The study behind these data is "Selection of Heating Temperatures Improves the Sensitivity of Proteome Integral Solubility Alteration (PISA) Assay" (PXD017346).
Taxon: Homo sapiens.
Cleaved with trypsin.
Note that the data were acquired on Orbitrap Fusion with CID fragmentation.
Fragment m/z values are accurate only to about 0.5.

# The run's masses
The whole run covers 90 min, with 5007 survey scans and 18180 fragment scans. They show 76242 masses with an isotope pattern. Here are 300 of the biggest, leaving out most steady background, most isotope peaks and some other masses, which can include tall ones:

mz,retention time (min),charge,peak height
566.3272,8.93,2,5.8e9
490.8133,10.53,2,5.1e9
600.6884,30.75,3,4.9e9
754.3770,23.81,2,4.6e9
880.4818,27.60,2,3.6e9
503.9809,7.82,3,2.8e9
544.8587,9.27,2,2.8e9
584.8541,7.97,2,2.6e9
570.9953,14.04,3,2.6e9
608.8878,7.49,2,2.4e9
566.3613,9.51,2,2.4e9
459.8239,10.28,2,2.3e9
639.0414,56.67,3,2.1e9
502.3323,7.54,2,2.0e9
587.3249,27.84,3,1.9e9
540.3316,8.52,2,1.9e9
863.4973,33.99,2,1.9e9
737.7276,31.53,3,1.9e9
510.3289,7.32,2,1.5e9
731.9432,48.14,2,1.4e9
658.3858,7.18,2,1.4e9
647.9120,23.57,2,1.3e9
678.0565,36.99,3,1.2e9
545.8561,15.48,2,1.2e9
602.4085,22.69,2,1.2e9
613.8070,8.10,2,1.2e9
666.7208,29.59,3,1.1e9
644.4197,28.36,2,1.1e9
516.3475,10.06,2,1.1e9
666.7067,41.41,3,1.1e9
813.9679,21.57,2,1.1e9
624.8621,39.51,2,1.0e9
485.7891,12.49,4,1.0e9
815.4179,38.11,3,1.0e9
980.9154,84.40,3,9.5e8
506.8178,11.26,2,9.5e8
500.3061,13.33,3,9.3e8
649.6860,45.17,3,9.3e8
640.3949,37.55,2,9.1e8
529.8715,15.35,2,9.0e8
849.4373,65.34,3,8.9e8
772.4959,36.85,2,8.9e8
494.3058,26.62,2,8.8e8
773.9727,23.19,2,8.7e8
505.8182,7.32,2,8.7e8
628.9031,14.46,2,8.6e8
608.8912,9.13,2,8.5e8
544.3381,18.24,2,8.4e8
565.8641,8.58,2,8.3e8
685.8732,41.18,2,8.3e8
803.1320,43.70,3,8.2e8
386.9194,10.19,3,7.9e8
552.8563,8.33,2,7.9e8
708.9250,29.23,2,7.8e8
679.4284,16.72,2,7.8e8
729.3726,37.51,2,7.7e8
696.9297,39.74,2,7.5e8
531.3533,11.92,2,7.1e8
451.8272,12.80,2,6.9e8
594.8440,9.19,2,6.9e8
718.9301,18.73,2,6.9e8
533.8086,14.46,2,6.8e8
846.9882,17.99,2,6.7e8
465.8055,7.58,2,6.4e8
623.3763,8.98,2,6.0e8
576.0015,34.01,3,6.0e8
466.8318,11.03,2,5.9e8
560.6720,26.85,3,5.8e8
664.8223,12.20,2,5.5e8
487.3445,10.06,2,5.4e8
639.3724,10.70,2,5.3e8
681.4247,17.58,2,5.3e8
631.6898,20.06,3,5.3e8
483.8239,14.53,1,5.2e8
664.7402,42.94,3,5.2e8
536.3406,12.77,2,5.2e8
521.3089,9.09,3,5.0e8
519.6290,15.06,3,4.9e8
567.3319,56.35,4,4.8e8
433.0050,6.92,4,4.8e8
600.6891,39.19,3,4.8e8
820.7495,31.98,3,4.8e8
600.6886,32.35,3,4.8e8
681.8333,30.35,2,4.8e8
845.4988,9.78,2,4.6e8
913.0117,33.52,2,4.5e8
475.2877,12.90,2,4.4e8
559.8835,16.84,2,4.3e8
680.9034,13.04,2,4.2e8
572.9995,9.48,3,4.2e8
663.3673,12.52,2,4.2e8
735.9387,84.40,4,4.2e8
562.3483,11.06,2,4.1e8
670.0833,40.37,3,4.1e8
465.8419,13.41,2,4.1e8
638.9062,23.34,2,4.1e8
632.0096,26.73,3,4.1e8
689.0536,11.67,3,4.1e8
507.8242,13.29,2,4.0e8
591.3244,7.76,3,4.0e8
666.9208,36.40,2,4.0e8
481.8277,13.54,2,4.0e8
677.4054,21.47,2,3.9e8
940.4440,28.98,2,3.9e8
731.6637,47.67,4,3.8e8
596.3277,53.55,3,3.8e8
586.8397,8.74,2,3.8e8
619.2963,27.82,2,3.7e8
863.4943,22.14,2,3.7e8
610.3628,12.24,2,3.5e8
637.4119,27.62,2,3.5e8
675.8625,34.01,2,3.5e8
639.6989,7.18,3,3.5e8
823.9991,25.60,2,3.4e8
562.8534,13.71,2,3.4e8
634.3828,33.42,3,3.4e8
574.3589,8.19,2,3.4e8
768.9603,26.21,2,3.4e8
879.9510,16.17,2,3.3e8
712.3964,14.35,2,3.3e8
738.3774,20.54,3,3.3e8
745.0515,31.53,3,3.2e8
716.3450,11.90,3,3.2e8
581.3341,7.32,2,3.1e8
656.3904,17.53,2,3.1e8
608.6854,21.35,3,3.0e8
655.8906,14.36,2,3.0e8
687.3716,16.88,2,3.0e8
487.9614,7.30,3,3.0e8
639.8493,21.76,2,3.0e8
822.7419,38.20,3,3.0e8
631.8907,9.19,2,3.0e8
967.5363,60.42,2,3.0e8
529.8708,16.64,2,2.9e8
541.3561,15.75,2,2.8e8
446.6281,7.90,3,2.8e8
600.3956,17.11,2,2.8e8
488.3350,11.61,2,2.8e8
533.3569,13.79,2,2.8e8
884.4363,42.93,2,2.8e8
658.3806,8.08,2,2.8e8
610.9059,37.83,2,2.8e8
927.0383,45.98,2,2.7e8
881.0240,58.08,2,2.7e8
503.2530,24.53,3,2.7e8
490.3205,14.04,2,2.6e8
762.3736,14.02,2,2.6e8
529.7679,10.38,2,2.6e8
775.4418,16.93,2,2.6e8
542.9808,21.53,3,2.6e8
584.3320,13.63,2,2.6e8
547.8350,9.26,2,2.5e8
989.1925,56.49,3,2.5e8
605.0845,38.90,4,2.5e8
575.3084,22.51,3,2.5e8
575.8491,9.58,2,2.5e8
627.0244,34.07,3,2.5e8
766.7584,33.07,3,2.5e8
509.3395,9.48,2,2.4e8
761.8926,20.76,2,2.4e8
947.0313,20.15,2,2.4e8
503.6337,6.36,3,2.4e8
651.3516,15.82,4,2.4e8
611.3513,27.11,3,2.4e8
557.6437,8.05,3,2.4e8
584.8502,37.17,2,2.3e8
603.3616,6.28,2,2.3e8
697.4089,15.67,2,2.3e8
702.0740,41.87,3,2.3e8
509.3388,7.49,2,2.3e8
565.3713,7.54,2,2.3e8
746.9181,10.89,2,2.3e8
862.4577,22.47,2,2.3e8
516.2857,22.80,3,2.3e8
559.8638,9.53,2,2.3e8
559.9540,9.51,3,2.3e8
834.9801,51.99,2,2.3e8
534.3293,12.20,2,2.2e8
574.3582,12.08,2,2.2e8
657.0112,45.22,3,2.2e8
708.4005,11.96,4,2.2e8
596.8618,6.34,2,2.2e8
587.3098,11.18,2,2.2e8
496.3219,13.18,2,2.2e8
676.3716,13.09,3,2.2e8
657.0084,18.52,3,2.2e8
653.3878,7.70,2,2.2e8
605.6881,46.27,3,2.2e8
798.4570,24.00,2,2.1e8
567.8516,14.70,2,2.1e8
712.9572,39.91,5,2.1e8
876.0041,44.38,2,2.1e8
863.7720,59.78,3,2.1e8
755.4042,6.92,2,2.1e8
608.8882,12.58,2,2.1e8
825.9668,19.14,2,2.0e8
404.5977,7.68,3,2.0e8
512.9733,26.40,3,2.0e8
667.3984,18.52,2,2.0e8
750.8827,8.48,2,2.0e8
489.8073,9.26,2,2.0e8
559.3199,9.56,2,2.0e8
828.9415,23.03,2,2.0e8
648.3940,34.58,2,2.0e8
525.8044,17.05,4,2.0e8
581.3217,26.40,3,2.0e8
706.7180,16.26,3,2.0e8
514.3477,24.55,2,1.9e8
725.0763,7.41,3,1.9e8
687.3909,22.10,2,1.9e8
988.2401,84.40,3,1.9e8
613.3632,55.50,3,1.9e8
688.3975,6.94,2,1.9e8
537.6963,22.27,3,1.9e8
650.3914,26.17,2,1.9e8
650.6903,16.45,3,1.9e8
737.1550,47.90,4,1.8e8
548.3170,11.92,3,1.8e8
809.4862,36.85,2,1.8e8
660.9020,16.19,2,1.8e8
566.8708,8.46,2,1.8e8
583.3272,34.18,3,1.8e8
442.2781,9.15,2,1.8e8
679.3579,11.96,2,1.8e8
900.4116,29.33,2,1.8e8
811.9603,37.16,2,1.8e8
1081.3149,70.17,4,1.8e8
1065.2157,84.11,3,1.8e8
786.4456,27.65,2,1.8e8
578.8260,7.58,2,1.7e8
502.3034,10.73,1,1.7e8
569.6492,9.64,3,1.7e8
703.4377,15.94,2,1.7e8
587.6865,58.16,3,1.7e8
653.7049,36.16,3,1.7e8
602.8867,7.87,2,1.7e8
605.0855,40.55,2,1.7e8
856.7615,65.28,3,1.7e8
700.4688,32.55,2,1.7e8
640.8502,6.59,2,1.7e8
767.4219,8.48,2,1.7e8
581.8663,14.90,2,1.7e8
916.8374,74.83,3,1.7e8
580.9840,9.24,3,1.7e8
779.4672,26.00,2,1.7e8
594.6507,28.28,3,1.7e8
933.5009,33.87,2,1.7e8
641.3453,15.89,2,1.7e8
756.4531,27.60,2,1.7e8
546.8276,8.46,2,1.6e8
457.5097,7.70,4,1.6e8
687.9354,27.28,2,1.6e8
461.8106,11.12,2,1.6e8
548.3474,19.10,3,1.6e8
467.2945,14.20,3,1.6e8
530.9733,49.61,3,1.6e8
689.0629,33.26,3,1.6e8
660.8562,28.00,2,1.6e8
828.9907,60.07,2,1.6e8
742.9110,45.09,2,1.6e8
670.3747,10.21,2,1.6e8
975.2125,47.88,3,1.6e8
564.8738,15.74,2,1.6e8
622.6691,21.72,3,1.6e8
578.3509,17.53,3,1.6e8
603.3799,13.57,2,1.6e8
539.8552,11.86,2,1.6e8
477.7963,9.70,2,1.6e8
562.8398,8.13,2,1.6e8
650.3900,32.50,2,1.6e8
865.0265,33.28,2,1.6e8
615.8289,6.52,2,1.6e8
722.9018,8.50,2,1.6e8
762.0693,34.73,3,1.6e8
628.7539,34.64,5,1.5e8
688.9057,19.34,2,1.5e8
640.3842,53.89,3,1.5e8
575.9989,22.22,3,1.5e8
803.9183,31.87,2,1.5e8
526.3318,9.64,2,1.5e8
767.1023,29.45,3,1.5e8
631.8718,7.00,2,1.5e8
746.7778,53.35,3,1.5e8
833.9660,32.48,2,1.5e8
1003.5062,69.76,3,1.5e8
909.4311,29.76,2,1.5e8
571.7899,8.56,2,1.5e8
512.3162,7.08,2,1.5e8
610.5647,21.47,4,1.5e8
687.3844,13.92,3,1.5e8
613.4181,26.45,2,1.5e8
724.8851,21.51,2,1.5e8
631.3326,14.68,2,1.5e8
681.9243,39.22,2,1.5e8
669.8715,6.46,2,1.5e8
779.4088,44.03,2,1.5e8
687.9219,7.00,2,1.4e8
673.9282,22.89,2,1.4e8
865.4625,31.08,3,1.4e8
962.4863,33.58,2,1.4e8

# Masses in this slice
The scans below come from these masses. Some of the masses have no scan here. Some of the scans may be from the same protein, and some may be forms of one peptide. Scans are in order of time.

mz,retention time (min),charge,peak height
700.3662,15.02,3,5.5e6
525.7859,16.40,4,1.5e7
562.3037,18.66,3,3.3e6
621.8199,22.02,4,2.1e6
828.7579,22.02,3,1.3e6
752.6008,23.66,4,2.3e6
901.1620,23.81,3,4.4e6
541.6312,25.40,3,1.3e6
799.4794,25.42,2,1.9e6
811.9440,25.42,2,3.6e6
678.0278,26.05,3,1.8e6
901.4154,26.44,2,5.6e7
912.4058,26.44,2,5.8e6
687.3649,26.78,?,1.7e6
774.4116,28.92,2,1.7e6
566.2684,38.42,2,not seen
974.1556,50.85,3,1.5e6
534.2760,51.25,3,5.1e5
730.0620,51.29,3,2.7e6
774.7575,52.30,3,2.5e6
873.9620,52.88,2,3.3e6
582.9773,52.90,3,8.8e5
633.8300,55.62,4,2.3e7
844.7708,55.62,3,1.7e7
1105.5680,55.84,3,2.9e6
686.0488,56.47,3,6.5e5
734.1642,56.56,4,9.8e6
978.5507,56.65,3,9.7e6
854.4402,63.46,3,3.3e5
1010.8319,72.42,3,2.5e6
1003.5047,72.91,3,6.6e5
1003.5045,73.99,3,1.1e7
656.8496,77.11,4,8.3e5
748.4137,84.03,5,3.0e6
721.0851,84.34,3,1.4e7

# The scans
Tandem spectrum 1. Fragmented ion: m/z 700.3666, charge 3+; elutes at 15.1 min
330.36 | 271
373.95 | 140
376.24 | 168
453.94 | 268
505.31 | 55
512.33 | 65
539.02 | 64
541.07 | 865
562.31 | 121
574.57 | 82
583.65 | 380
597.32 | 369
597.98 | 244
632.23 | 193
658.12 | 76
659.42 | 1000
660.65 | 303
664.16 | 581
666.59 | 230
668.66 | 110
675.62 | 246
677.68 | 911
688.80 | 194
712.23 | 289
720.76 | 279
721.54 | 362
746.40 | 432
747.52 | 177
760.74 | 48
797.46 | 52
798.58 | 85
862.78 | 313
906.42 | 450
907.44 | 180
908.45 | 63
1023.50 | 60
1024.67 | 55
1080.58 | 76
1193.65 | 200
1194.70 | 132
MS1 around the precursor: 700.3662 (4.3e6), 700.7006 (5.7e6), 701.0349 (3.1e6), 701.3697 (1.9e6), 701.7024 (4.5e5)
First choice: [TMT6plex]-HEILDADGIC[Carbamidomethyl]SPGEK[TMT6plex] (near certain, 99%)
Protein: DNA-directed RNA polymerase III subunit RPC2 (POLR3B, Q9NW08)
Peak annotations:
mz,ion
659.42,y4
677.68,b10(2+)
541.07,b8(2+)
906.42,y6
746.40,y5
597.32,b9(2+)
862.78,b14(2+)
720.76,b11(2+)
330.36,y4(2+)
453.94,y6(2+)
1193.65,b9
632.23,y10(2+)
907.44,y6 iso1
747.52,y5 iso1
376.24,y1
373.95,y5(2+)
1194.70,b9 iso1
562.31,y3
1080.58,b8
512.33,b7(2+)
539.02,y8(2+)
1023.50,b7
505.31,y2

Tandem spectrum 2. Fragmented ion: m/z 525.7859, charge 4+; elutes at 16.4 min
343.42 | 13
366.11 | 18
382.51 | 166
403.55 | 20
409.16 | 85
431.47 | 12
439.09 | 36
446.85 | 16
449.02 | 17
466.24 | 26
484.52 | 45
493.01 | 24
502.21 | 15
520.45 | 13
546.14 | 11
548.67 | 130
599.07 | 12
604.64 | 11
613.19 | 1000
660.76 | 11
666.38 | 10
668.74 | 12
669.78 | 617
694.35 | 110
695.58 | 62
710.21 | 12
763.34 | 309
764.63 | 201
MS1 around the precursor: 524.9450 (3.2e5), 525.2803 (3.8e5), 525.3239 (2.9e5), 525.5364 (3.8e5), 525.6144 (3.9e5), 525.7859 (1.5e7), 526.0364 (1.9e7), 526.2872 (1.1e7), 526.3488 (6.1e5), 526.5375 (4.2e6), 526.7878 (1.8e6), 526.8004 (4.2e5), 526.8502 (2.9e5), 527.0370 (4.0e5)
First choice: [TMT6plex]-VLSRPNAQELPS[Dehydrated]MYQR (very likely, 85%)
Protein: Prohibitin-2 (PHB2, Q99623)
Peak annotations:
mz,ion
613.19,b9(2+)
669.78,b10(2+)
763.34,y6
764.63,b5-18
382.51,y6(2+)
548.67,b8(2+)
484.52,b7(2+)
439.09,y7(2+)
466.24,y3

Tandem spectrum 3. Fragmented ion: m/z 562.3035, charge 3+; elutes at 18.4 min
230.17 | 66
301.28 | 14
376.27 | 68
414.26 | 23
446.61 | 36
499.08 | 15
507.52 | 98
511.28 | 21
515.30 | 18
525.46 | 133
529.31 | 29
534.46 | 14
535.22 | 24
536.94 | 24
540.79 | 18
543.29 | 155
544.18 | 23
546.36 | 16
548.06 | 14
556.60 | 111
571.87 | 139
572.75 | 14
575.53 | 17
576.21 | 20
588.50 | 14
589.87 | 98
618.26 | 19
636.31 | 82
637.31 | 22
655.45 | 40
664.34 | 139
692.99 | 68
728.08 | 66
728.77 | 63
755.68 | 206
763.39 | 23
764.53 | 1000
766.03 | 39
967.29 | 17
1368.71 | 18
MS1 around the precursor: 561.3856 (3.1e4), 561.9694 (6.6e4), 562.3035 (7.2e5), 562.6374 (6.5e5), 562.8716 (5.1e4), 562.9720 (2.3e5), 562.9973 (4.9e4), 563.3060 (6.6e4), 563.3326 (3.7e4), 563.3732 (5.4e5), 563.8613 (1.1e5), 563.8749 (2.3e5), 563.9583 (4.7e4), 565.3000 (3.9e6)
First choice: [TMT6plex]-ALEQQVEEMK[TMT6plex] with a sodium ion in place of a proton (+21.982 Da) (unlocalised) (very likely, 90%)
Protein: Myosin-9 (MYH9, P35579)
Peak annotations:
mz,ion
543.29,b3
571.87,y7(2+)
525.46,b7(2+)
556.60,p-18(3+)
507.52,y6(2+) or y2
589.87,b8(2+)
636.31,y3
692.99,y9(2+)
376.27,y1
655.45,b9(2+)
414.26,b2
544.18,b3 iso1
637.31,y3 iso1

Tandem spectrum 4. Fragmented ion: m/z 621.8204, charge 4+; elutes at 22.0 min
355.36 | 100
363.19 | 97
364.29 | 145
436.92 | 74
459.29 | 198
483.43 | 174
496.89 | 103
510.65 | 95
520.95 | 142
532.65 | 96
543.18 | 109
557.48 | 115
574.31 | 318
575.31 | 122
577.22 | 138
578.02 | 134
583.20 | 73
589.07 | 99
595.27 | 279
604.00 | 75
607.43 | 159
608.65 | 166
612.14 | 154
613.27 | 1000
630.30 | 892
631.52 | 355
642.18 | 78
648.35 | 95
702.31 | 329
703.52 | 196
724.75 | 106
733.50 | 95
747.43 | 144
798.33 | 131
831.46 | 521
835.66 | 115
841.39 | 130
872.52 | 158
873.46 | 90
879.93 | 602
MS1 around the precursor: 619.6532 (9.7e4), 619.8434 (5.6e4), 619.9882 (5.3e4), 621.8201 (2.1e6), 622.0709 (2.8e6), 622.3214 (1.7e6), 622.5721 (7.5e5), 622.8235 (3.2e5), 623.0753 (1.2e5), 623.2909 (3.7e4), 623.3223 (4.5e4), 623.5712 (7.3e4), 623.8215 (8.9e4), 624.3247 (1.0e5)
First choice: [TMT6plex]-EPSSPPPAPTSSTFGLQDGNLR (very likely, 90%)
Protein: MICOS complex subunit MIC25 (CHCHD6, Q9BRQ6)
Peak annotations:
mz,ion
630.30,b4
879.93,y17(2+)
702.31,y6
574.31,y5
459.29,y4
872.52,y8
575.31,y5 iso1
835.66,b15(2+)
733.50,b13(2+)
873.46,y8 iso1
436.92,y8(2+)

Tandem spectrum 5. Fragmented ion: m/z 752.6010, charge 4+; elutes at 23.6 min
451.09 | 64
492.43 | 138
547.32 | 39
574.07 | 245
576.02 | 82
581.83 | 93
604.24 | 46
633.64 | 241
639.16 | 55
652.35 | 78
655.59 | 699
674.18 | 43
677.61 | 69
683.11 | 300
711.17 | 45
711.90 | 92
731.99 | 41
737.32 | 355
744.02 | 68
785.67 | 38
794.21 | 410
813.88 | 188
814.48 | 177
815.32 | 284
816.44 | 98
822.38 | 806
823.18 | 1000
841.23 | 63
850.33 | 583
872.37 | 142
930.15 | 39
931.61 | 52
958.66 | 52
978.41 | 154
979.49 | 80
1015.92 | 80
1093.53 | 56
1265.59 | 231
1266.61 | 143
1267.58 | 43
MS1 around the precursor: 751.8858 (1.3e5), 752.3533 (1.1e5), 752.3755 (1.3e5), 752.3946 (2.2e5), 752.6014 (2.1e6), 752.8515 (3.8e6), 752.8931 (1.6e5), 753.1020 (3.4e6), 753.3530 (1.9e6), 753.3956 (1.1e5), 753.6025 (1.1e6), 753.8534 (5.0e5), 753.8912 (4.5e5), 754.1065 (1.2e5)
First choice: [TMT6plex]-VC[Carbamidomethyl]YYYDGDVGNYYYGQGHPMK[TMT6plex] (near certain, 99%)
Protein: Histone deacetylase 1 (HDAC1, Q13547)
Peak annotations:
mz,ion
822.38,y12(2+)
655.59,y9(2+)
850.33,b12(2+)
794.21,y11(2+)
737.32,y10(2+)
683.11,b9(2+)
815.32,b4
574.07,y8(2+)
1265.59,b8
813.88,y12-17(2+) or y12-18(2+)
978.41,b5
1266.61,b8 iso1
872.37,y13(2+)
492.43,y7(2+)
816.44,b4 iso1
581.83,y13(3+)
576.02,b7(2+) or y13-17(3+)
979.49,b5 iso1
1015.92,y16(2+)
652.35,b3
677.61,y16(3+)
1093.53,b6
639.16,y15(3+)
931.61,b13(2+)
604.24,y3
711.17,b10(2+)
731.99,y17(3+)

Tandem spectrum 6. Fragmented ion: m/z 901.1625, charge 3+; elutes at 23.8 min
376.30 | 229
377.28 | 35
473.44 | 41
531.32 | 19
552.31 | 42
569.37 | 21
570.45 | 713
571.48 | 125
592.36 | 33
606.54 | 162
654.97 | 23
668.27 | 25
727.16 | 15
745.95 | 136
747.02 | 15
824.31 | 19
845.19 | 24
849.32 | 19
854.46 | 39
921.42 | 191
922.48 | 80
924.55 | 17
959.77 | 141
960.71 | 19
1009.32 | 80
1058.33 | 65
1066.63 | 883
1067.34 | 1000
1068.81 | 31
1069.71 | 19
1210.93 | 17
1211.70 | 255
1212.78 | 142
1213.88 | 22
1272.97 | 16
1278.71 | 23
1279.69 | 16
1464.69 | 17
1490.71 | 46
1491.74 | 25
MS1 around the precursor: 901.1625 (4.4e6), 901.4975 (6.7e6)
First choice: [TMT6plex]-ETAHWK[TMT6plex]PPPWNDVDPPK[TMT6plex] (near certain, 99%)
Protein: NADH dehydrogenase [ubiquinone] iron-sulfur protein 2, mitochondrial (NDUFS2, O75306)
Peak annotations:
mz,ion
1066.63,b14(2+)
570.45,y3
1211.70,b6
376.30,y1
606.54,b6(2+)
1212.78,b6 iso1
959.77,b12(2+)
745.95,y11(2+)
571.48,y3 iso1
1009.32,b13(2+) or y13-17(2+)
1490.71,y11
552.31,y3-18
473.44,y2
854.46,b5
377.28,y1 iso1
1491.74,y11 iso1
845.19,b10(2+)
1278.71,y9-18
654.97,b7(2+)
531.32,b3
1279.69,y9-18 iso1

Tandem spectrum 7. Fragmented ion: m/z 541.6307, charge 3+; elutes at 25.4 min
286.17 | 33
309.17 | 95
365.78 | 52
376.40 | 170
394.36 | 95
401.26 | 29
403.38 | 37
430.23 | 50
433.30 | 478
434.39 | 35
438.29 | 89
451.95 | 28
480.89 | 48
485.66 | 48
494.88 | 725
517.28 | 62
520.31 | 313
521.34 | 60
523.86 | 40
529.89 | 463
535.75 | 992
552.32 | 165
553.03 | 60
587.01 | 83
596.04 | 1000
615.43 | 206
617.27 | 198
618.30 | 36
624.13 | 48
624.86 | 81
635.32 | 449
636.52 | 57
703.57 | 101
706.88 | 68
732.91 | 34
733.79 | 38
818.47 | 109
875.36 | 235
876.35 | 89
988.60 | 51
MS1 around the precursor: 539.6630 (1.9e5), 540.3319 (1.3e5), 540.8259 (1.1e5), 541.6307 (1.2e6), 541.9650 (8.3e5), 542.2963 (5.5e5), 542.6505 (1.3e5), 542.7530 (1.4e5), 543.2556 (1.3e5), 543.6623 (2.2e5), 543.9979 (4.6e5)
First choice: [TMT6plex]-SISWDGLDSGK[TMT6plex] (near certain, 99%)
Protein: Phosphatidylethanolamine-binding protein 1 (PEBP1, P30086)
Peak annotations:
mz,ion
596.04,b9(2+)
535.75,p-18(3+)
494.88,b7(2+)
433.30,y2
635.32,y4
520.31,y3
875.36,b6
615.43,b10-18(2+)
617.27,y4-18
376.40,y1
552.32,b8(2+)
818.47,b5
394.36,y6-18(2+)
876.35,b6 iso1
438.29,b6(2+)
587.01,b9-18(2+)
517.28,b3
521.34,y3 iso1
636.52,y4 iso1
365.78,y5-18(2+)
988.60,b7
430.23,b2
403.38,y6(2+)
434.39,y2 iso1

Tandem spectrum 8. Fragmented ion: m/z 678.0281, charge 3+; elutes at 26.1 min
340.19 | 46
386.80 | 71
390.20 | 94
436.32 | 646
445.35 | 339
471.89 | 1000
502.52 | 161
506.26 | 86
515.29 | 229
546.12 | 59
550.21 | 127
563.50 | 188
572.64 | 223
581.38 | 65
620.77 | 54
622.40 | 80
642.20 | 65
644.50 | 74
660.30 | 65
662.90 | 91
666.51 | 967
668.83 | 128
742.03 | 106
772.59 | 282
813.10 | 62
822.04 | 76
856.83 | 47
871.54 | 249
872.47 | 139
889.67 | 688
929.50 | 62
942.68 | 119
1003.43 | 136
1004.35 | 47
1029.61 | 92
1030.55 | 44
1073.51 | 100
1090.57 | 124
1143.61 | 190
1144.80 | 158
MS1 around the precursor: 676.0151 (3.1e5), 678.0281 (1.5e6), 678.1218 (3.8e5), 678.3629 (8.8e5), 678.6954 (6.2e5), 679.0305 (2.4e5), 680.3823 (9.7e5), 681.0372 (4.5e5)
First choice: [TMT6plex]-TLSLQVASNPIEC[Carbamidomethyl]SQR (near certain, 98%)
Protein: Nuclear factor of activated T-cells, cytoplasmic 1 (NFATC1, O95644)
Peak annotations:
mz,ion
471.89,b7(2+)
436.32,b6(2+)
445.35,y7(2+)
772.59,b5
871.54,b6
515.29,b8(2+)
1143.61,b9
563.50,b9-18(2+)
502.52,y8(2+)
1144.80,b9 iso1
872.47,b6 iso1
1003.43,y8
550.21,y4
1090.57,y9
942.68,b7
742.03,b12(2+)
1073.51,y9-17
390.20,y3
1029.61,b8
506.26,b8-18(2+)
822.04,b13(2+)
644.50,b4
386.80,b5(2+)
581.38,y10(2+)
813.10,b13-18(2+)
929.50,b15(2+)
620.77,b10(2+)
1004.35,y8 iso1
340.19,y5(2+)
1030.55,b8 iso1

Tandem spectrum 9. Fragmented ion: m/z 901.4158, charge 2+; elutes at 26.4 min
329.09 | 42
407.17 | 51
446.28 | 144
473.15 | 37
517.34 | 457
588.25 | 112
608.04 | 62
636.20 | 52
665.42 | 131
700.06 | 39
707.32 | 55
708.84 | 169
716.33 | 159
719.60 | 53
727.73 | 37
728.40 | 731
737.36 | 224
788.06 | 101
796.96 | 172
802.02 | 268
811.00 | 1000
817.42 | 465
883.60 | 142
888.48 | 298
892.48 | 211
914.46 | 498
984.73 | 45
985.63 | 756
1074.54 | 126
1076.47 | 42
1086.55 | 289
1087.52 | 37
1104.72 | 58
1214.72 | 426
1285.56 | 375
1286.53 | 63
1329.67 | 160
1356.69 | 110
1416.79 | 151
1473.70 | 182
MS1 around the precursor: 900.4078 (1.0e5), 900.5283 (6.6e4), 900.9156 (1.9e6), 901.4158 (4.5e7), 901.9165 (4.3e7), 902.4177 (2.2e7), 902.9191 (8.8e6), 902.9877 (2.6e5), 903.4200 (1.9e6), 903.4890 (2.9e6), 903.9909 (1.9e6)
First choice: [TMT6plex]-SEAPNWATQDSGFY (near certain, 99%)
Protein: Eukaryotic translation initiation factor 3 subunit E (EIF3E, P60228)
Peak annotations:
mz,ion
985.63,b7
728.40,b5
914.46,b6
817.42,y7
517.34,b3
1214.72,b9
1285.56,y11
888.48,y8
1086.55,b8
892.48,p-18(2+)
1473.70,b12
1329.67,b10
716.33,y6
1416.79,b11
446.28,b2
1074.54,y9
588.25,y5
1356.69,y12
1286.53,y11 iso1
329.09,y2
473.15,y4
1087.52,b8 iso1

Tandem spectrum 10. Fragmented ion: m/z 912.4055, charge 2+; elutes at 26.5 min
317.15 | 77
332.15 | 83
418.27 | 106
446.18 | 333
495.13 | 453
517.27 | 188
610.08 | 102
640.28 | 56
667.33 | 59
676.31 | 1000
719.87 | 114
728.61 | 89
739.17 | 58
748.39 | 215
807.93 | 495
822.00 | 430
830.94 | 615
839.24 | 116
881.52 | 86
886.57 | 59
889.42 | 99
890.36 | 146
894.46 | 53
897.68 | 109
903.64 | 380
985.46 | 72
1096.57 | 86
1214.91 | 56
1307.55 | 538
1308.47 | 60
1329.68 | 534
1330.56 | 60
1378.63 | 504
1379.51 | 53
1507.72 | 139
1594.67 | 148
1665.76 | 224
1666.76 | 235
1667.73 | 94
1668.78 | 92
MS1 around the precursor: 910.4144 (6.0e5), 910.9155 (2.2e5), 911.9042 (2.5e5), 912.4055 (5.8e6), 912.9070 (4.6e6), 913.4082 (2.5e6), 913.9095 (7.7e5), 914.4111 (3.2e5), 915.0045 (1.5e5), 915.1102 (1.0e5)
First choice: no reliable match

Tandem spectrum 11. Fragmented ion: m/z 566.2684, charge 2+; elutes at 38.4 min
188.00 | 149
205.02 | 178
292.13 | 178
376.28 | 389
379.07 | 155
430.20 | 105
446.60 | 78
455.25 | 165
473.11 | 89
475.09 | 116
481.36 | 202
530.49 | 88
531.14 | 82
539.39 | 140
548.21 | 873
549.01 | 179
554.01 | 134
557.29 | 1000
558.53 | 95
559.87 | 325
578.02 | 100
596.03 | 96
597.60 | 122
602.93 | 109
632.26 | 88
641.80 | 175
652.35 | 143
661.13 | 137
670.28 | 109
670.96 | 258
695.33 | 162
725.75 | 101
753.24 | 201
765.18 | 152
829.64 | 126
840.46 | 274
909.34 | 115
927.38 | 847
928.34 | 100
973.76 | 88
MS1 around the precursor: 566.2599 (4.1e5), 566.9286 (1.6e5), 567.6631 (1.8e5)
First choice: [TMT6plex]-GFGDFSSW (toss-up, 40%)
Protein: RING-type E3 ubiquitin-protein ligase PPIL2 (PPIL2, Q13356), if the peptide is right
Peak annotations:
mz,ion
557.29,p-18(2+)
927.38,b7
840.46,b6
753.24,b5
292.13,y2
205.02,y1
379.07,y3
909.34,b7-18
928.34,b7 iso1

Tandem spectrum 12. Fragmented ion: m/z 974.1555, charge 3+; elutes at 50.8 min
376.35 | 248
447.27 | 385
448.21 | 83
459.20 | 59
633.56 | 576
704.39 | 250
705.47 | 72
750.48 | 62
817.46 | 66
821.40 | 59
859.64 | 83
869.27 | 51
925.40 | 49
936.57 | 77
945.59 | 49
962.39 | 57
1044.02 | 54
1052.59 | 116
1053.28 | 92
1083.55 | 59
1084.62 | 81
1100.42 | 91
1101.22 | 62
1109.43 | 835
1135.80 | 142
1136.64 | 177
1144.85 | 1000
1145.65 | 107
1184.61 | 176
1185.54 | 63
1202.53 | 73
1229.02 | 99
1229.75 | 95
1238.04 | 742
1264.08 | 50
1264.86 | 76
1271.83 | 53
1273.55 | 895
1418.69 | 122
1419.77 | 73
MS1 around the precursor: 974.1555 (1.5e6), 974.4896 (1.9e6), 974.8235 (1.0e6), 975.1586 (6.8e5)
First choice: [TMT6plex]-ASASGFADFTSFGNEEQQLAWAK[TMT6plex] (near certain, 99%)
Protein: Isoform 2 of Epidermal growth factor receptor substrate 15-like 1 (EPS15L1, Q9UBC2-2)
Peak annotations:
mz,ion
1144.85,b20(2+)
1273.55,b22(2+)
1109.43,b19(2+)
1238.04,b21(2+)
633.56,y3
447.27,y2
704.39,y4
376.35,y1
1184.61,b10
1135.80,b20-18(2+)
1418.69,b12
1052.59,b18(2+)
1229.02,b21-18(2+) or b21-17(2+)
448.21,y2 iso1
936.57,b8
1419.77,b12 iso1
1202.53,y8
705.47,y4 iso1
817.46,y5
1185.54,b10 iso1
750.48,b6
1083.55,b9
821.40,b7
459.20,b3
1271.83,b11
869.27,y13(2+)
1264.08,b22-18(2+)
945.59,y6

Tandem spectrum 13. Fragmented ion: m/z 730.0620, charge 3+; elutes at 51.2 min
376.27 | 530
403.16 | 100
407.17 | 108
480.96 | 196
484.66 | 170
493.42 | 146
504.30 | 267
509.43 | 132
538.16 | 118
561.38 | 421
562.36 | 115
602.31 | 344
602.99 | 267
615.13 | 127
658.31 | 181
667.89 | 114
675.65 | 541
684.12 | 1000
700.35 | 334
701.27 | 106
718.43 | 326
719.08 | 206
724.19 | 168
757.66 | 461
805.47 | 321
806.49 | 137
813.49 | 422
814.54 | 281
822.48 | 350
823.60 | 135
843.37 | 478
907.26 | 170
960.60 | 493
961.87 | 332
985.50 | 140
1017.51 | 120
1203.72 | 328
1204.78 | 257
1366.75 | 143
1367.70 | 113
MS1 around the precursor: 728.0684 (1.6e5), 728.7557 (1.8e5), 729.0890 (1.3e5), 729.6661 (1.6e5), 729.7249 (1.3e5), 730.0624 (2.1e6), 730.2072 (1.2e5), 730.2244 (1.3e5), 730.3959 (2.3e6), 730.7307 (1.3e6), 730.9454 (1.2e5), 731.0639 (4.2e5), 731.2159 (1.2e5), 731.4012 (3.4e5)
First choice: [TMT6plex]-DELILFGGEYFNGQK[TMT6plex] (near certain, 99%)
Protein: Kelch domain-containing protein 4 (KLHDC4, Q8TBB5)
Peak annotations:
mz,ion
684.12,b10(2+)
376.27,y1
960.60,b6
843.37,b13(2+)
757.66,b11(2+)
813.49,b5
561.38,y3
822.48,y5
602.31,b9(2+)
700.35,b4
1203.72,b9
805.47,b12-18(2+) or y5-17
504.30,y2
1204.78,b9 iso1
480.96,b6(2+)
658.31,y4-17
907.26,b14(2+)
724.19,p-18(3+)
493.42,y6(2+)
1366.75,b10
985.50,y6
823.60,y5 iso1
509.43,b7(2+)
615.13,y9(2+)
1017.51,b7
538.16,b8(2+)
562.36,y3 iso1
1367.70,b10 iso1
701.27,b4 iso1

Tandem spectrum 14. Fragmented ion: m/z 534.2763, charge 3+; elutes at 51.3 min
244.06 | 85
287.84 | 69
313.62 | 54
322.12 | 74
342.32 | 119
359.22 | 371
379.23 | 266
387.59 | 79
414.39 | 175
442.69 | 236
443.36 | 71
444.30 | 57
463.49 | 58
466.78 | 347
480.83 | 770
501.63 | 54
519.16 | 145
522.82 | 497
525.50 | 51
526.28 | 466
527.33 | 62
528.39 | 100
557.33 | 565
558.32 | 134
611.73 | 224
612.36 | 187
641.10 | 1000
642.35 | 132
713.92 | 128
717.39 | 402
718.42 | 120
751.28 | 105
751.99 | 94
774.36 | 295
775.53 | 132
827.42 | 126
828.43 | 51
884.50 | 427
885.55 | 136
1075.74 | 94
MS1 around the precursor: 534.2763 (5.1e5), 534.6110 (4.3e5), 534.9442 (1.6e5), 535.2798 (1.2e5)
First choice: [TMT6plex]-LTIC[Carbamidomethyl]GWDFGFR (near certain, 99%)
Protein: Hepatocyte growth factor receptor (MET, P08581)
Peak annotations:
mz,ion
480.83,b6(2+)
557.33,b3
522.82,y8(2+)
526.28,y4
884.50,y7
717.39,b4
359.22,b4(2+)
774.36,b5
379.23,y3
442.69,y7(2+)
611.73,b8(2+)
414.39,y6(2+)
885.55,y7 iso1
558.32,b3 iso1
775.53,b5 iso1
713.92,b10(2+)
827.42,y6
718.42,b4 iso1
528.39,p-18(3+)
387.59,b5(2+)
322.12,y2
527.33,y4 iso1
444.30,b2
828.43,y6 iso1

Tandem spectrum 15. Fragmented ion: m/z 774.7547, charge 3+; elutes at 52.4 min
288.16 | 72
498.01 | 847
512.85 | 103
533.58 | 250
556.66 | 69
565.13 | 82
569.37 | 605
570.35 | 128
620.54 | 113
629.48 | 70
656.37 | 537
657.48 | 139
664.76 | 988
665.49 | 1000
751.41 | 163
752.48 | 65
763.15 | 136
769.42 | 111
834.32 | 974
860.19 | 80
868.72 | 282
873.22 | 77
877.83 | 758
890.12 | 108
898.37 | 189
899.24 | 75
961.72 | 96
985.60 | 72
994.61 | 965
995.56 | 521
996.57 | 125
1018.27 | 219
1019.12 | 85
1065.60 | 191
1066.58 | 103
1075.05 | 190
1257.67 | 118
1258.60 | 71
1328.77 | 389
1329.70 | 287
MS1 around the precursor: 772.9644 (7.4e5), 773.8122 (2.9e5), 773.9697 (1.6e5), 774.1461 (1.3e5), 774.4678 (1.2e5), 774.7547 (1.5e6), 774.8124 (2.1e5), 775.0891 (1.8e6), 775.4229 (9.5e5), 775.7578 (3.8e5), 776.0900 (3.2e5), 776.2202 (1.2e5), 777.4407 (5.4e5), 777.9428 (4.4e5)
First choice: [TMT6plex]-MGGYLFSGSQAPQLSPALLR (very likely, 90%)
Protein: F-box/LRR-repeat protein 12 (FBXL12, Q9NXK8)
Peak annotations:
mz,ion
664.76,b11(2+)
834.32,b14(2+)
994.61,y9
498.01,y9(2+)
877.83,b15(2+)
569.37,y5
656.37,y6
995.56,y9 iso1
1328.77,b11
1329.70,b11 iso1
868.72,b15-18(2+)
533.58,y10(2+)
1018.27,b18(2+)
1065.60,y10
1075.05,b19(2+)
898.37,b6
751.41,b5
657.48,y6 iso1
570.35,y5 iso1
1257.67,b10
620.54,b10-18(2+)
769.42,y7
1066.58,y10 iso1
961.72,b17(2+)
899.24,b6 iso1
985.60,b7
288.16,y2
1258.60,b10 iso1
629.48,b10(2+)

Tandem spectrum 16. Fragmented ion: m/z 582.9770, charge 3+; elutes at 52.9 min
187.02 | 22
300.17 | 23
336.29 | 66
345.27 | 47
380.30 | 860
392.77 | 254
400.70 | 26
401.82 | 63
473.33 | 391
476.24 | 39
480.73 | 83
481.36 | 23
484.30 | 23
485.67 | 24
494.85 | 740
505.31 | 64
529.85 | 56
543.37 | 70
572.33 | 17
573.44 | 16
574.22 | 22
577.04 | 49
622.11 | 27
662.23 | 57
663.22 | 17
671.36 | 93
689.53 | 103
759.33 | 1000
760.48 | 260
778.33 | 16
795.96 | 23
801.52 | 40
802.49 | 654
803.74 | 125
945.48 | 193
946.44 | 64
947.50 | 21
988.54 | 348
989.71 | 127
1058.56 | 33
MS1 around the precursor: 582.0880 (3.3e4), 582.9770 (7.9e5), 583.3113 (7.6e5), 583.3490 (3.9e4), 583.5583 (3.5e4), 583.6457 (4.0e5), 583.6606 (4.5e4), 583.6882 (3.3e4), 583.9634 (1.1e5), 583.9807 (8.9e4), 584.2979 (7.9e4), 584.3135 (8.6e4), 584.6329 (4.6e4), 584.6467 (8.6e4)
First choice: [TMT6plex]-FQPSLWPWDSVR (near certain, 99%)
Protein: Mediator of RNA polymerase II transcription subunit 17 (MED17, Q9NVC6)
Peak annotations:
mz,ion
759.33,y6
380.30,y6(2+)
494.85,b6(2+)
802.49,b5
473.33,y7(2+)
988.54,b6
760.48,y6 iso1
945.48,y7
989.71,b6 iso1
689.53,b4
671.36,b4-18
543.37,b7(2+)
505.31,b2
946.44,y7 iso1
662.23,y5
529.85,y8(2+)
577.04,p-18(3+)
476.24,y4
1058.56,y8
622.11,y10(2+)
663.22,y5 iso1

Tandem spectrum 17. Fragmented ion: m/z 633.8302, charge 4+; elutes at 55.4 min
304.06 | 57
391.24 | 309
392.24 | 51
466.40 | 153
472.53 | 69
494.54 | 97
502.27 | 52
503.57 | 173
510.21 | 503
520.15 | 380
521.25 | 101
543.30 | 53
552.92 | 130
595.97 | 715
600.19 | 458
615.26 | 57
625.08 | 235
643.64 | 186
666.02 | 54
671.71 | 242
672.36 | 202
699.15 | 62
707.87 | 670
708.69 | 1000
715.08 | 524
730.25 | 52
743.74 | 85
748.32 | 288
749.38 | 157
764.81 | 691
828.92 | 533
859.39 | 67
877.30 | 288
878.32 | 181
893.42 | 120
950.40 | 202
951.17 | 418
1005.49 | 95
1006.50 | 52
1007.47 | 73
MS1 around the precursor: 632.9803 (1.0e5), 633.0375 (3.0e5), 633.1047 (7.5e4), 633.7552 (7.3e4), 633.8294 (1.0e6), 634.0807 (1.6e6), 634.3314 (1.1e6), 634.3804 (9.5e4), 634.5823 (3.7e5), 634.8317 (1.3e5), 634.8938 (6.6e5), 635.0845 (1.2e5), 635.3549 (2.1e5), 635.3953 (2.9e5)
First choice: [TMT6plex]-IRELESQISELQEDLESER (near certain, 99%)
Protein: Myosin-9 (MYH9, P35579)
Peak annotations:
mz,ion
764.81,b11(2+)
707.87,b10(2+)
828.92,b12(2+)
600.19,a3 or b8(2+)
520.15,y4
391.24,y3
748.32,y6
877.30,y7
950.40,b14(2+)
643.64,b9(2+)
878.32,y7 iso1
503.57,y8(2+)
749.38,y6 iso1
893.42,b13(2+)
521.25,y4 iso1
1005.49,y8
1007.47,b15(2+)
859.39,y7-18
304.06,y2
543.30,b7(2+)
1006.50,y8 iso1
730.25,y6-18
502.27,y4-18
392.24,y3 iso1

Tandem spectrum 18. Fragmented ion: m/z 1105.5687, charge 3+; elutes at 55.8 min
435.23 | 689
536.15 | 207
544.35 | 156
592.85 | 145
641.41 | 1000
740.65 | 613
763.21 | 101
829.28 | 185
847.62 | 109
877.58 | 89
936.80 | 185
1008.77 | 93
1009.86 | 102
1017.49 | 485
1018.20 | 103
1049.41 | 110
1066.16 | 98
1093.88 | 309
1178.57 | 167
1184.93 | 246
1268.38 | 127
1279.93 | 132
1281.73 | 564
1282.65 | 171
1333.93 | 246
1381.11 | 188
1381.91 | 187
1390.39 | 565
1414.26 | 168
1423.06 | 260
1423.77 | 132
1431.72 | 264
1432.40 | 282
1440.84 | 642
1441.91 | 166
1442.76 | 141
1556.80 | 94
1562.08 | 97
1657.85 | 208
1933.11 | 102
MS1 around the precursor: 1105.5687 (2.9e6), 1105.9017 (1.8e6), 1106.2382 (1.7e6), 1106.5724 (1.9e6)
First choice: [TMT6plex]-NSLPVPVLETYNTC[Carbamidomethyl]DTPPPLNNLTPYR (near certain, 99%)
Protein: Actin-binding protein WASF2 (WASF2, Q9Y6W5)
Peak annotations:
mz,ion
641.41,b4
435.23,y3
1440.84,b24(2+)
740.65,b5 or y13-18(2+)
1390.39,b23(2+)
1281.73,y11
1017.49,b16(2+)
1431.72,b24-18(2+)
1333.93,b22(2+)
1657.85,y14 or b13
536.15,y4
936.80,y16(2+) or b7
829.28,y14(2+) or b13(2+)
1282.65,y11 iso1
1178.57,b9
544.35,b3
592.85,y10(2+)
1279.93,b10 or y22-17(2+)
1933.11,b15
763.21,y6
1066.16,b17(2+)
1562.08,b26-18(2+)
1556.80,b12
1008.77,b16-18(2+)
877.58,y7

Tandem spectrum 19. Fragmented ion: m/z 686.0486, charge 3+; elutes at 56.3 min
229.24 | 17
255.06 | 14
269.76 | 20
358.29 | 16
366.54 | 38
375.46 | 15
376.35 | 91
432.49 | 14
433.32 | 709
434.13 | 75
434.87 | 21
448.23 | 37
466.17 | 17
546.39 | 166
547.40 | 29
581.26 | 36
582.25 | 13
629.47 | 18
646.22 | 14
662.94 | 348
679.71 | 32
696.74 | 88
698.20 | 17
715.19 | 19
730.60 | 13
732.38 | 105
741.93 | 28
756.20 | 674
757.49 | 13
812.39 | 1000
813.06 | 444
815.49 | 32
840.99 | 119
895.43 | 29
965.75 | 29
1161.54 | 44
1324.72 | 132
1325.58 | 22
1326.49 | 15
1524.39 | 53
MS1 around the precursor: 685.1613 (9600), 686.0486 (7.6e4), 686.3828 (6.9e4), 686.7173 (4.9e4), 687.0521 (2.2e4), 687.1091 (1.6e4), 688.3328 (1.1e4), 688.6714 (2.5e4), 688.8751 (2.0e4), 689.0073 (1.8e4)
First choice: [TMT6plex]-FVGYPGDPVYWLGK[TMT6plex] (near certain, 99%)
Protein: Anoctamin-6 (ANO6, Q4KMQ2)
Peak annotations:
mz,ion
812.39,b12(2+)
433.32,y2
756.20,b11(2+)
662.94,b10(2+)
546.39,y3 or y7(2+)
1324.72,b10
732.38,y4
376.35,y1
696.74,b4
434.13,y2 iso1
1161.54,b9
581.26,b9(2+)
965.75,b7
895.43,y5
1325.58,b10 iso1

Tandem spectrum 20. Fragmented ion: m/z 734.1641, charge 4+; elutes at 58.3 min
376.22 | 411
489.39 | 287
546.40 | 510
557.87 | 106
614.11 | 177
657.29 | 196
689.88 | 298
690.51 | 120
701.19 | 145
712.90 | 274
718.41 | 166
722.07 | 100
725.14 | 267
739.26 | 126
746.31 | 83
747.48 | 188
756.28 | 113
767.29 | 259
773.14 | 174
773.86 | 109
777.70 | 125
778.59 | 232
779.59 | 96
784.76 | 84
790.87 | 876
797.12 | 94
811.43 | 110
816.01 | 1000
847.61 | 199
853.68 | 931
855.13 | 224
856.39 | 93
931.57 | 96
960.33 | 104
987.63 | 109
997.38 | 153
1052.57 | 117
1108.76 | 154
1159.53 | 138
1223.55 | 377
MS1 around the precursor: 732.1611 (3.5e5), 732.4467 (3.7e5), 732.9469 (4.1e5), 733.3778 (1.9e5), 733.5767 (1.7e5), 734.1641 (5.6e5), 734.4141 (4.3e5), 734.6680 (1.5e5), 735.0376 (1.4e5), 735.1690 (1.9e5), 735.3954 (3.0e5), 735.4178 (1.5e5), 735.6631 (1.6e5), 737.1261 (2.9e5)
First choice: [TMT6plex]-INEGIGQGDLSELPELHALTAGLK[TMT6plex] (very likely, 90%)
Protein: Peroxisomal acyl-coenzyme A oxidase 1 (ACOX1, Q15067)
Peak annotations:
mz,ion
546.40,y3
376.22,y1
1223.55,b22(2+)
689.88,y11(2+)
489.39,y2
712.90,b12-18(2+)
778.59,b13(2+)
718.41,y5
1108.76,b19(2+)
997.38,y17(2+)
1159.53,b20(2+)
756.28,b5
811.43,y13(2+)
722.07,b12(2+)
746.31,y12(2+)

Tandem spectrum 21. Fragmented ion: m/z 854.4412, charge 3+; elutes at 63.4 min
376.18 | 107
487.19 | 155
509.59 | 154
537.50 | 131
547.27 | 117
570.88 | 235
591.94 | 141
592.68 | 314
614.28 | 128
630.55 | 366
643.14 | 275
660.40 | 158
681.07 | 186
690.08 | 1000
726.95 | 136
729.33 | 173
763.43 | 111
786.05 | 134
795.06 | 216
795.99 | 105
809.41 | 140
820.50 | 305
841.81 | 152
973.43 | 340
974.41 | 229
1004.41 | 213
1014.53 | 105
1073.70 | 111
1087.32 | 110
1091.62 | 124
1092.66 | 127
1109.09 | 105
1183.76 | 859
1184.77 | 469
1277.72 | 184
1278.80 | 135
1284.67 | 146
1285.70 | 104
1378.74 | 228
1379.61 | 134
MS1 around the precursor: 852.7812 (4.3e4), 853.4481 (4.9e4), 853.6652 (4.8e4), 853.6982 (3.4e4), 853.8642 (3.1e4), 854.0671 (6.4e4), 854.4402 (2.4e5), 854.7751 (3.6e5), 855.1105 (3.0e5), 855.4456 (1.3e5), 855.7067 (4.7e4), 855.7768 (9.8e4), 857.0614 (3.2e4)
First choice: [TMT6plex]-PGLYC[Carbamidomethyl]PSSWTPLPLTDSWVR (very likely, 90%)
Protein: von Willebrand factor A domain-containing protein 5B2 (VWA5B2, Q8N398)
Peak annotations:
mz,ion
690.08,b10(2+)
1183.76,y10
1184.77,y10 iso1
973.43,y8
592.68,y10(2+)
820.50,b5
643.14,y11(2+)
974.41,y8 iso1
1378.74,b10
795.06,b12(2+)
1004.41,b7
681.07,b10-18(2+)
1277.72,b9
729.33,b11-18(2+)
660.40,b4
1284.67,y11
1278.80,b9 iso1
786.05,b12-18(2+)
1379.61,b10 iso1
1091.62,b8
547.27,y4
1073.70,b8-18
763.43,y6
1109.09,y19-18(2+)
1285.70,y11 iso1

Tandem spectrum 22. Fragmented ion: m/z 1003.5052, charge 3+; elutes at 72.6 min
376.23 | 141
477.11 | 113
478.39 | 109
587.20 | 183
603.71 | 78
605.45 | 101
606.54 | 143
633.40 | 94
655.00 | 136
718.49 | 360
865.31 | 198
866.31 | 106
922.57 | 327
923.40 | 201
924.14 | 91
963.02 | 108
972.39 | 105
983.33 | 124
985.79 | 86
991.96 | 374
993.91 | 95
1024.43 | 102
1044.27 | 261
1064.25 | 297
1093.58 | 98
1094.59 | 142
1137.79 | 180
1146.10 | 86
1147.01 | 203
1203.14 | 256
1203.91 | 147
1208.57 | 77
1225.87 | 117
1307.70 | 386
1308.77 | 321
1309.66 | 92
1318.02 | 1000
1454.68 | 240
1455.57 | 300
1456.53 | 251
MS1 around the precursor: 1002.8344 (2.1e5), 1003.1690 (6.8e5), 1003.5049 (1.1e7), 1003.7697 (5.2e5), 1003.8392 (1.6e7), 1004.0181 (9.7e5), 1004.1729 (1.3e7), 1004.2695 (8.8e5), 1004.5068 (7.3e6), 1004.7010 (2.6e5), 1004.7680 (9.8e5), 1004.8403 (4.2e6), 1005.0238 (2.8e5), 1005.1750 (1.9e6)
First choice: [TMT6plex]-SSAGAMEVMDVFSTDDLTGFLQTK[TMT6plex] (near certain, 99%)
Protein: rRNA methyltransferase 1, mitochondrial (MRM1, Q6IN84)
Peak annotations:
mz,ion
1307.70,b11
718.49,y4
922.57,y6
1308.77,b11 iso1
1044.27,b18(2+)
1454.68,b12
923.40,y6 iso1
376.23,y1
1024.43,y16(2+)
605.45,y3
1093.58,b9
993.91,b17(2+)
1146.10,b20(2+)
1208.57,b10

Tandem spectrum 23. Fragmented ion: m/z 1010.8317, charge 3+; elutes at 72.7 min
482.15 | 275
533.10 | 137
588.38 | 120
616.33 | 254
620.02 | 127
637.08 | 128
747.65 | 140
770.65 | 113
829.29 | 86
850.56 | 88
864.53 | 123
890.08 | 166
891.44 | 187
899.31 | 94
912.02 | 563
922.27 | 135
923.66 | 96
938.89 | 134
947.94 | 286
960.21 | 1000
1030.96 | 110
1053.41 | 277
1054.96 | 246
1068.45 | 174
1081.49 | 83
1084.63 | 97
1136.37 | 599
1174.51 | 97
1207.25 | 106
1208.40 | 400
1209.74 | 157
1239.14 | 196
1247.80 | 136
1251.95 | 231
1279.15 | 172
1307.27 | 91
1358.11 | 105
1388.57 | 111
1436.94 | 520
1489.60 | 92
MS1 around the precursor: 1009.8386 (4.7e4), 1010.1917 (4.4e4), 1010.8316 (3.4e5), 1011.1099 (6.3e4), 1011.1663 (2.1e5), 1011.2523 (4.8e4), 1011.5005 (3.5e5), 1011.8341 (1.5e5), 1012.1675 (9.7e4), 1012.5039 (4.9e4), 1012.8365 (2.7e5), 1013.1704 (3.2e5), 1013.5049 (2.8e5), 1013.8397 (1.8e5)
First choice: [TMT6plex]-SSAGAMEVMDVFSTDDLTGFLQTK[TMT6plex] + a sodium ion in place of a proton (+21.982 Da) (site open) (toss-up, 40%)
Protein: rRNA methyltransferase 1, mitochondrial (MRM1, Q6IN84), if the peptide is right
Peak annotations:
mz,ion
960.21,y15-18(2+)
1136.37,y8
912.02,y14(2+)
1208.40,b10
947.94,b16(2+)
1054.96,b18(2+)
890.08,b15(2+)
922.27,y6
938.89,b16-18(2+)
1388.57,y10
1358.11,y23(2+)
1084.63,y17(2+)
1489.60,y11
1307.27,b11

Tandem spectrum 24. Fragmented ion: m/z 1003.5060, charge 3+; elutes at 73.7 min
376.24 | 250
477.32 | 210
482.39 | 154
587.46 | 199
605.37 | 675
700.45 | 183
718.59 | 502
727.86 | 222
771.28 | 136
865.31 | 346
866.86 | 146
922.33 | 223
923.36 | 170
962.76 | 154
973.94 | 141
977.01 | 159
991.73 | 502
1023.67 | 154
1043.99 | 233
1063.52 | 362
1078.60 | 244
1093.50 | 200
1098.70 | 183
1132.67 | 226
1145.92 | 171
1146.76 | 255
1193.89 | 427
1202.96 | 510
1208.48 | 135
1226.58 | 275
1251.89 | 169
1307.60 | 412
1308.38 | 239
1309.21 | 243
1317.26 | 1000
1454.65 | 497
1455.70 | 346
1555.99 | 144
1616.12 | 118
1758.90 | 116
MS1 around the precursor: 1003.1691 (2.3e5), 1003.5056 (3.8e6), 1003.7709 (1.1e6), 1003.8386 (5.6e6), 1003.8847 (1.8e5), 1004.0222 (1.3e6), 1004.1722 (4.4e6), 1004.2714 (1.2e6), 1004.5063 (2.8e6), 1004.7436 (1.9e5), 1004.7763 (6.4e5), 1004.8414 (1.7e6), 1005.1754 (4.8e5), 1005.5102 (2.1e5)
Same precursor as scan 22. Recurring here: scan 22's b10, b11, b12, b18(2+), b20(2+), y1, y3 and y4.
First choice: [TMT6plex]-SSAGAMEVMDVFSTDDLTGFLQTK[TMT6plex] (near certain, 99%)
Protein: rRNA methyltransferase 1, mitochondrial (MRM1, Q6IN84)
Peak annotations:
mz,ion
1317.26,b23(2+)
605.37,y3
1202.96,b21(2+)
718.59,y4
1454.65,b12
1307.60,b11
1063.52,b19-18(2+)
1455.70,b12 iso1
376.24,y1
1043.99,b18(2+)
727.86,b12(2+)
477.32,y2
1093.50,b9
700.45,y4-18
1145.92,b20(2+)
1251.89,y9
1023.67,y7
771.28,b13(2+)
1208.48,b10

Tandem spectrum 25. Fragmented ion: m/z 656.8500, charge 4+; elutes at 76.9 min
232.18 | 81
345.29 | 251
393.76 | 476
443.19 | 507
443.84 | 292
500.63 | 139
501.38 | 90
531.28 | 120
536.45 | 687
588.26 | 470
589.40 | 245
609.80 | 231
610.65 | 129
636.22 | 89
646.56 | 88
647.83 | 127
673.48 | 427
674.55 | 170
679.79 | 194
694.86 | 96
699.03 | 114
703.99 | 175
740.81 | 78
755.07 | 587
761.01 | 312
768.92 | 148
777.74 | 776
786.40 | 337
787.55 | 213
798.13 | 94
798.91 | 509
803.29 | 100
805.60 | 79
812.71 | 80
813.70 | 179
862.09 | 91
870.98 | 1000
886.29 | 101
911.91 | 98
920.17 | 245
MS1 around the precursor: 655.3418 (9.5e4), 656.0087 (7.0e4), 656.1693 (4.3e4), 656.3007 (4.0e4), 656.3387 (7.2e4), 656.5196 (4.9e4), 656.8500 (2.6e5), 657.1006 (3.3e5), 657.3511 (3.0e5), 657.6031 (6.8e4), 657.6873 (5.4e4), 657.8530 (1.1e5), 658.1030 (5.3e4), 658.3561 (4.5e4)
First choice: [TMT6plex]-SDAVALVDAFDFQDVTLGSVLGR (near certain, 99%)
Protein: Peroxisomal acyl-coenzyme A oxidase 1 (ACOX1, Q15067)
Peak annotations:
mz,ion
777.74,y14(2+)
536.45,b9(2+)
588.26,y6
673.48,b5
786.40,b6
345.29,y3
920.17,y17(2+)
787.55,b6 iso1
703.99,y13(2+)
674.55,b5 iso1
531.28,y5
911.91,b15(2+)
646.56,y12(2+)
232.18,y2
812.71,y15(2+)
740.81,b12(2+)

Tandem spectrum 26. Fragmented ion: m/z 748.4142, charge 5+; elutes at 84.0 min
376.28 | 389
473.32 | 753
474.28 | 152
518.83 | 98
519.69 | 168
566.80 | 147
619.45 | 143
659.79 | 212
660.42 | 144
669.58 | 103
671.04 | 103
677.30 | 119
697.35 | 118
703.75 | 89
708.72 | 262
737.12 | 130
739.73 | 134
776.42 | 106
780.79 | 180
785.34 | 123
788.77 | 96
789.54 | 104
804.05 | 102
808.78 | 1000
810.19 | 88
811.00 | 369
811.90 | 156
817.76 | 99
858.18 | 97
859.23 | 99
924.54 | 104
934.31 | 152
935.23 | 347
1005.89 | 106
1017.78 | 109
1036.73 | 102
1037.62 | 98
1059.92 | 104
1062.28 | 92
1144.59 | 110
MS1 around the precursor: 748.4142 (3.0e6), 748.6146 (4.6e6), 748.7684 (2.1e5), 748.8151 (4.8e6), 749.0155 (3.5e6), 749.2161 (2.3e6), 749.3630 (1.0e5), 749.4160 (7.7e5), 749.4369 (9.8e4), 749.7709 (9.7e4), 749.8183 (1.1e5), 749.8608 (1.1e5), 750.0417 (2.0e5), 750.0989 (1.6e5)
First choice: [TMT6plex]-SAASYALGSISVGNLPEYLPFVLQEITSQPK[TMT6plex] (toss-up, 60%)
Protein: Cullin-associated NEDD8-dissociated protein 1 (CAND1, Q86VP6), if the peptide is right
Peak annotations:
mz,ion
808.78,y12(2+)
473.32,y2
376.28,y1
811.00,b15(2+)
474.28,y2 iso1
1005.89,b18(2+)
1059.92,y16(2+)
789.54,y5
1062.28,b19(2+)

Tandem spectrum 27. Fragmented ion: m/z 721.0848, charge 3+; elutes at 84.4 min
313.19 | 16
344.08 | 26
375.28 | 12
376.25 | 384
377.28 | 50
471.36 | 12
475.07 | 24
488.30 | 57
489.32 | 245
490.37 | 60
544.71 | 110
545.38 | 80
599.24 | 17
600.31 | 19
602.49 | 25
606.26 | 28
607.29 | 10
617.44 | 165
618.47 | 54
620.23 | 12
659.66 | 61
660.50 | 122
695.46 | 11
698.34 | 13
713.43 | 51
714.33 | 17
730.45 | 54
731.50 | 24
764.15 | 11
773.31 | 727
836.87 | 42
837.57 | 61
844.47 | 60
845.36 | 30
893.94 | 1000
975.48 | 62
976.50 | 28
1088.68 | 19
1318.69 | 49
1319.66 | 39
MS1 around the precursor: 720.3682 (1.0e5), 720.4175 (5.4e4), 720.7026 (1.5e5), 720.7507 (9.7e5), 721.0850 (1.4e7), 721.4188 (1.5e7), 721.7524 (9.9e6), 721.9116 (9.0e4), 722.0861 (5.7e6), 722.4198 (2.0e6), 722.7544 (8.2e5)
First choice: [TMT6plex]-EK[TMT6plex]ENDELDIQLK[TMT6plex] (very likely, 85%)
Protein: Protein diaphanous homolog 2 (DIAPH2, O60879)
Peak annotations:
mz,ion
893.94,b11(2+)
773.31,b9(2+)
376.25,y1
489.32,y2
617.44,y3
544.71,y7(2+)
490.37,y2 iso1
618.47,y3 iso1
730.45,y4
713.43,y4-17
377.28,y1 iso1
836.87,b10(2+)
731.50,y4 iso1
714.33,y4-17 iso1

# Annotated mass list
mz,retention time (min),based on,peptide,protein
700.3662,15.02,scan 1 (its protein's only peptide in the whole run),[TMT6plex]-HEILDADGIC[Carbamidomethyl]SPGEK[TMT6plex],POLR3B (rests on one peptide)
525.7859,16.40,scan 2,[TMT6plex]-VLSRPNAQELPS[Dehydrated]MYQR,PHB2
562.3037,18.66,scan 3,"[TMT6plex]-ALEQQVEEMK[TMT6plex] plus a sodium ion in place of a proton (+21.982 Da), site not determined",MYH9
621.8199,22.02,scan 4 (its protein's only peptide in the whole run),[TMT6plex]-EPSSPPPAPTSSTFGLQDGNLR,CHCHD6 (rests on one peptide)
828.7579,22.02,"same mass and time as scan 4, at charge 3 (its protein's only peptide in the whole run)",[TMT6plex]-EPSSPPPAPTSSTFGLQDGNLR,CHCHD6 (rests on one peptide)
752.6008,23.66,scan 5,[TMT6plex]-VC[Carbamidomethyl]YYYDGDVGNYYYGQGHPMK[TMT6plex],HDAC1
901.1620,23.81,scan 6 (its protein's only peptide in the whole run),[TMT6plex]-ETAHWK[TMT6plex]PPPWNDVDPPK[TMT6plex],NDUFS2 (rests on one peptide)
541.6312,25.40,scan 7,[TMT6plex]-SISWDGLDSGK[TMT6plex],PEBP1
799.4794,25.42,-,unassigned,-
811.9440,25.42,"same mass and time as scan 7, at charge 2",[TMT6plex]-SISWDGLDSGK[TMT6plex],PEBP1
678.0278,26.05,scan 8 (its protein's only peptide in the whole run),[TMT6plex]-TLSLQVASNPIEC[Carbamidomethyl]SQR,NFATC1 (rests on one peptide)
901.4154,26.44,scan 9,[TMT6plex]-SEAPNWATQDSGFY,EIF3E
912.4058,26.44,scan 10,unassigned,-
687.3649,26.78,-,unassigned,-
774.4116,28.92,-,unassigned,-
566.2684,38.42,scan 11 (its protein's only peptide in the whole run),[TMT6plex]-GFGDFSSW (only a guess),"PPIL2, if the peptide is right (rests on one peptide)"
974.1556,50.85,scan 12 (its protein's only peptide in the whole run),[TMT6plex]-ASASGFADFTSFGNEEQQLAWAK[TMT6plex],EPS15L1 (rests on one peptide)
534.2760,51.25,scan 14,[TMT6plex]-LTIC[Carbamidomethyl]GWDFGFR,MET
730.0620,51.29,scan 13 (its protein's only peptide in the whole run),[TMT6plex]-DELILFGGEYFNGQK[TMT6plex],KLHDC4 (rests on one peptide)
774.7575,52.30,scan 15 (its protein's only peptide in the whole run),[TMT6plex]-MGGYLFSGSQAPQLSPALLR,FBXL12 (rests on one peptide)
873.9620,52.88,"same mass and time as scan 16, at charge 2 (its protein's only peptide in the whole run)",[TMT6plex]-FQPSLWPWDSVR,MED17 (rests on one peptide)
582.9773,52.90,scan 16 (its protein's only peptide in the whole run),[TMT6plex]-FQPSLWPWDSVR,MED17 (rests on one peptide)
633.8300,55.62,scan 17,[TMT6plex]-IRELESQISELQEDLESER,MYH9
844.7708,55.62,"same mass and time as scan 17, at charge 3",[TMT6plex]-IRELESQISELQEDLESER,MYH9
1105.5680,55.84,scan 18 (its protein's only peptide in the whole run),[TMT6plex]-NSLPVPVLETYNTC[Carbamidomethyl]DTPPPLNNLTPYR,WASF2 (rests on one peptide)
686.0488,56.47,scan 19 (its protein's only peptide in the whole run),[TMT6plex]-FVGYPGDPVYWLGK[TMT6plex],ANO6 (rests on one peptide)
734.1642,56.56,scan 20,[TMT6plex]-INEGIGQGDLSELPELHALTAGLK[TMT6plex],ACOX1
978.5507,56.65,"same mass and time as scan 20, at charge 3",[TMT6plex]-INEGIGQGDLSELPELHALTAGLK[TMT6plex],ACOX1
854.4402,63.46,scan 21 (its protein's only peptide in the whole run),[TMT6plex]-PGLYC[Carbamidomethyl]PSSWTPLPLTDSWVR,VWA5B2 (rests on one peptide)
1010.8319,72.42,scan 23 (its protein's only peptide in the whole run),[TMT6plex]-SSAGAMEVMDVFSTDDLTGFLQTK[TMT6plex] + a sodium ion in place of a proton (+21.982 Da) (site open) (only a guess),"MRM1, if the peptide is right (rests on one peptide)"
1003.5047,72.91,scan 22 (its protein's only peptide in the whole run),[TMT6plex]-SSAGAMEVMDVFSTDDLTGFLQTK[TMT6plex],MRM1 (rests on one peptide)
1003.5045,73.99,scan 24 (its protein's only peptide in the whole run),[TMT6plex]-SSAGAMEVMDVFSTDDLTGFLQTK[TMT6plex],MRM1 (rests on one peptide)
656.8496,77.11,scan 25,[TMT6plex]-SDAVALVDAFDFQDVTLGSVLGR,ACOX1
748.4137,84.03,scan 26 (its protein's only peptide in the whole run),[TMT6plex]-SAASYALGSISVGNLPEYLPFVLQEITSQPK[TMT6plex] (uncertain),"CAND1, if the peptide is right (rests on one peptide)"
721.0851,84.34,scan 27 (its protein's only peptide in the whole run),[TMT6plex]-EK[TMT6plex]ENDELDIQLK[TMT6plex],DIAPH2 (rests on one peptide)

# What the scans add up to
- Scans 3 and 17: 2 peptides of Myosin-9 (MYH9, P35579). These scans cover residues 1106-1124 and 1529-1538 of its 1960 residues.
- Scans 20 and 25: 2 peptides of Peroxisomal acyl-coenzyme A oxidase 1 (ACOX1, Q15067). These scans cover residues 355-378 and 601-623 of its 660 residues.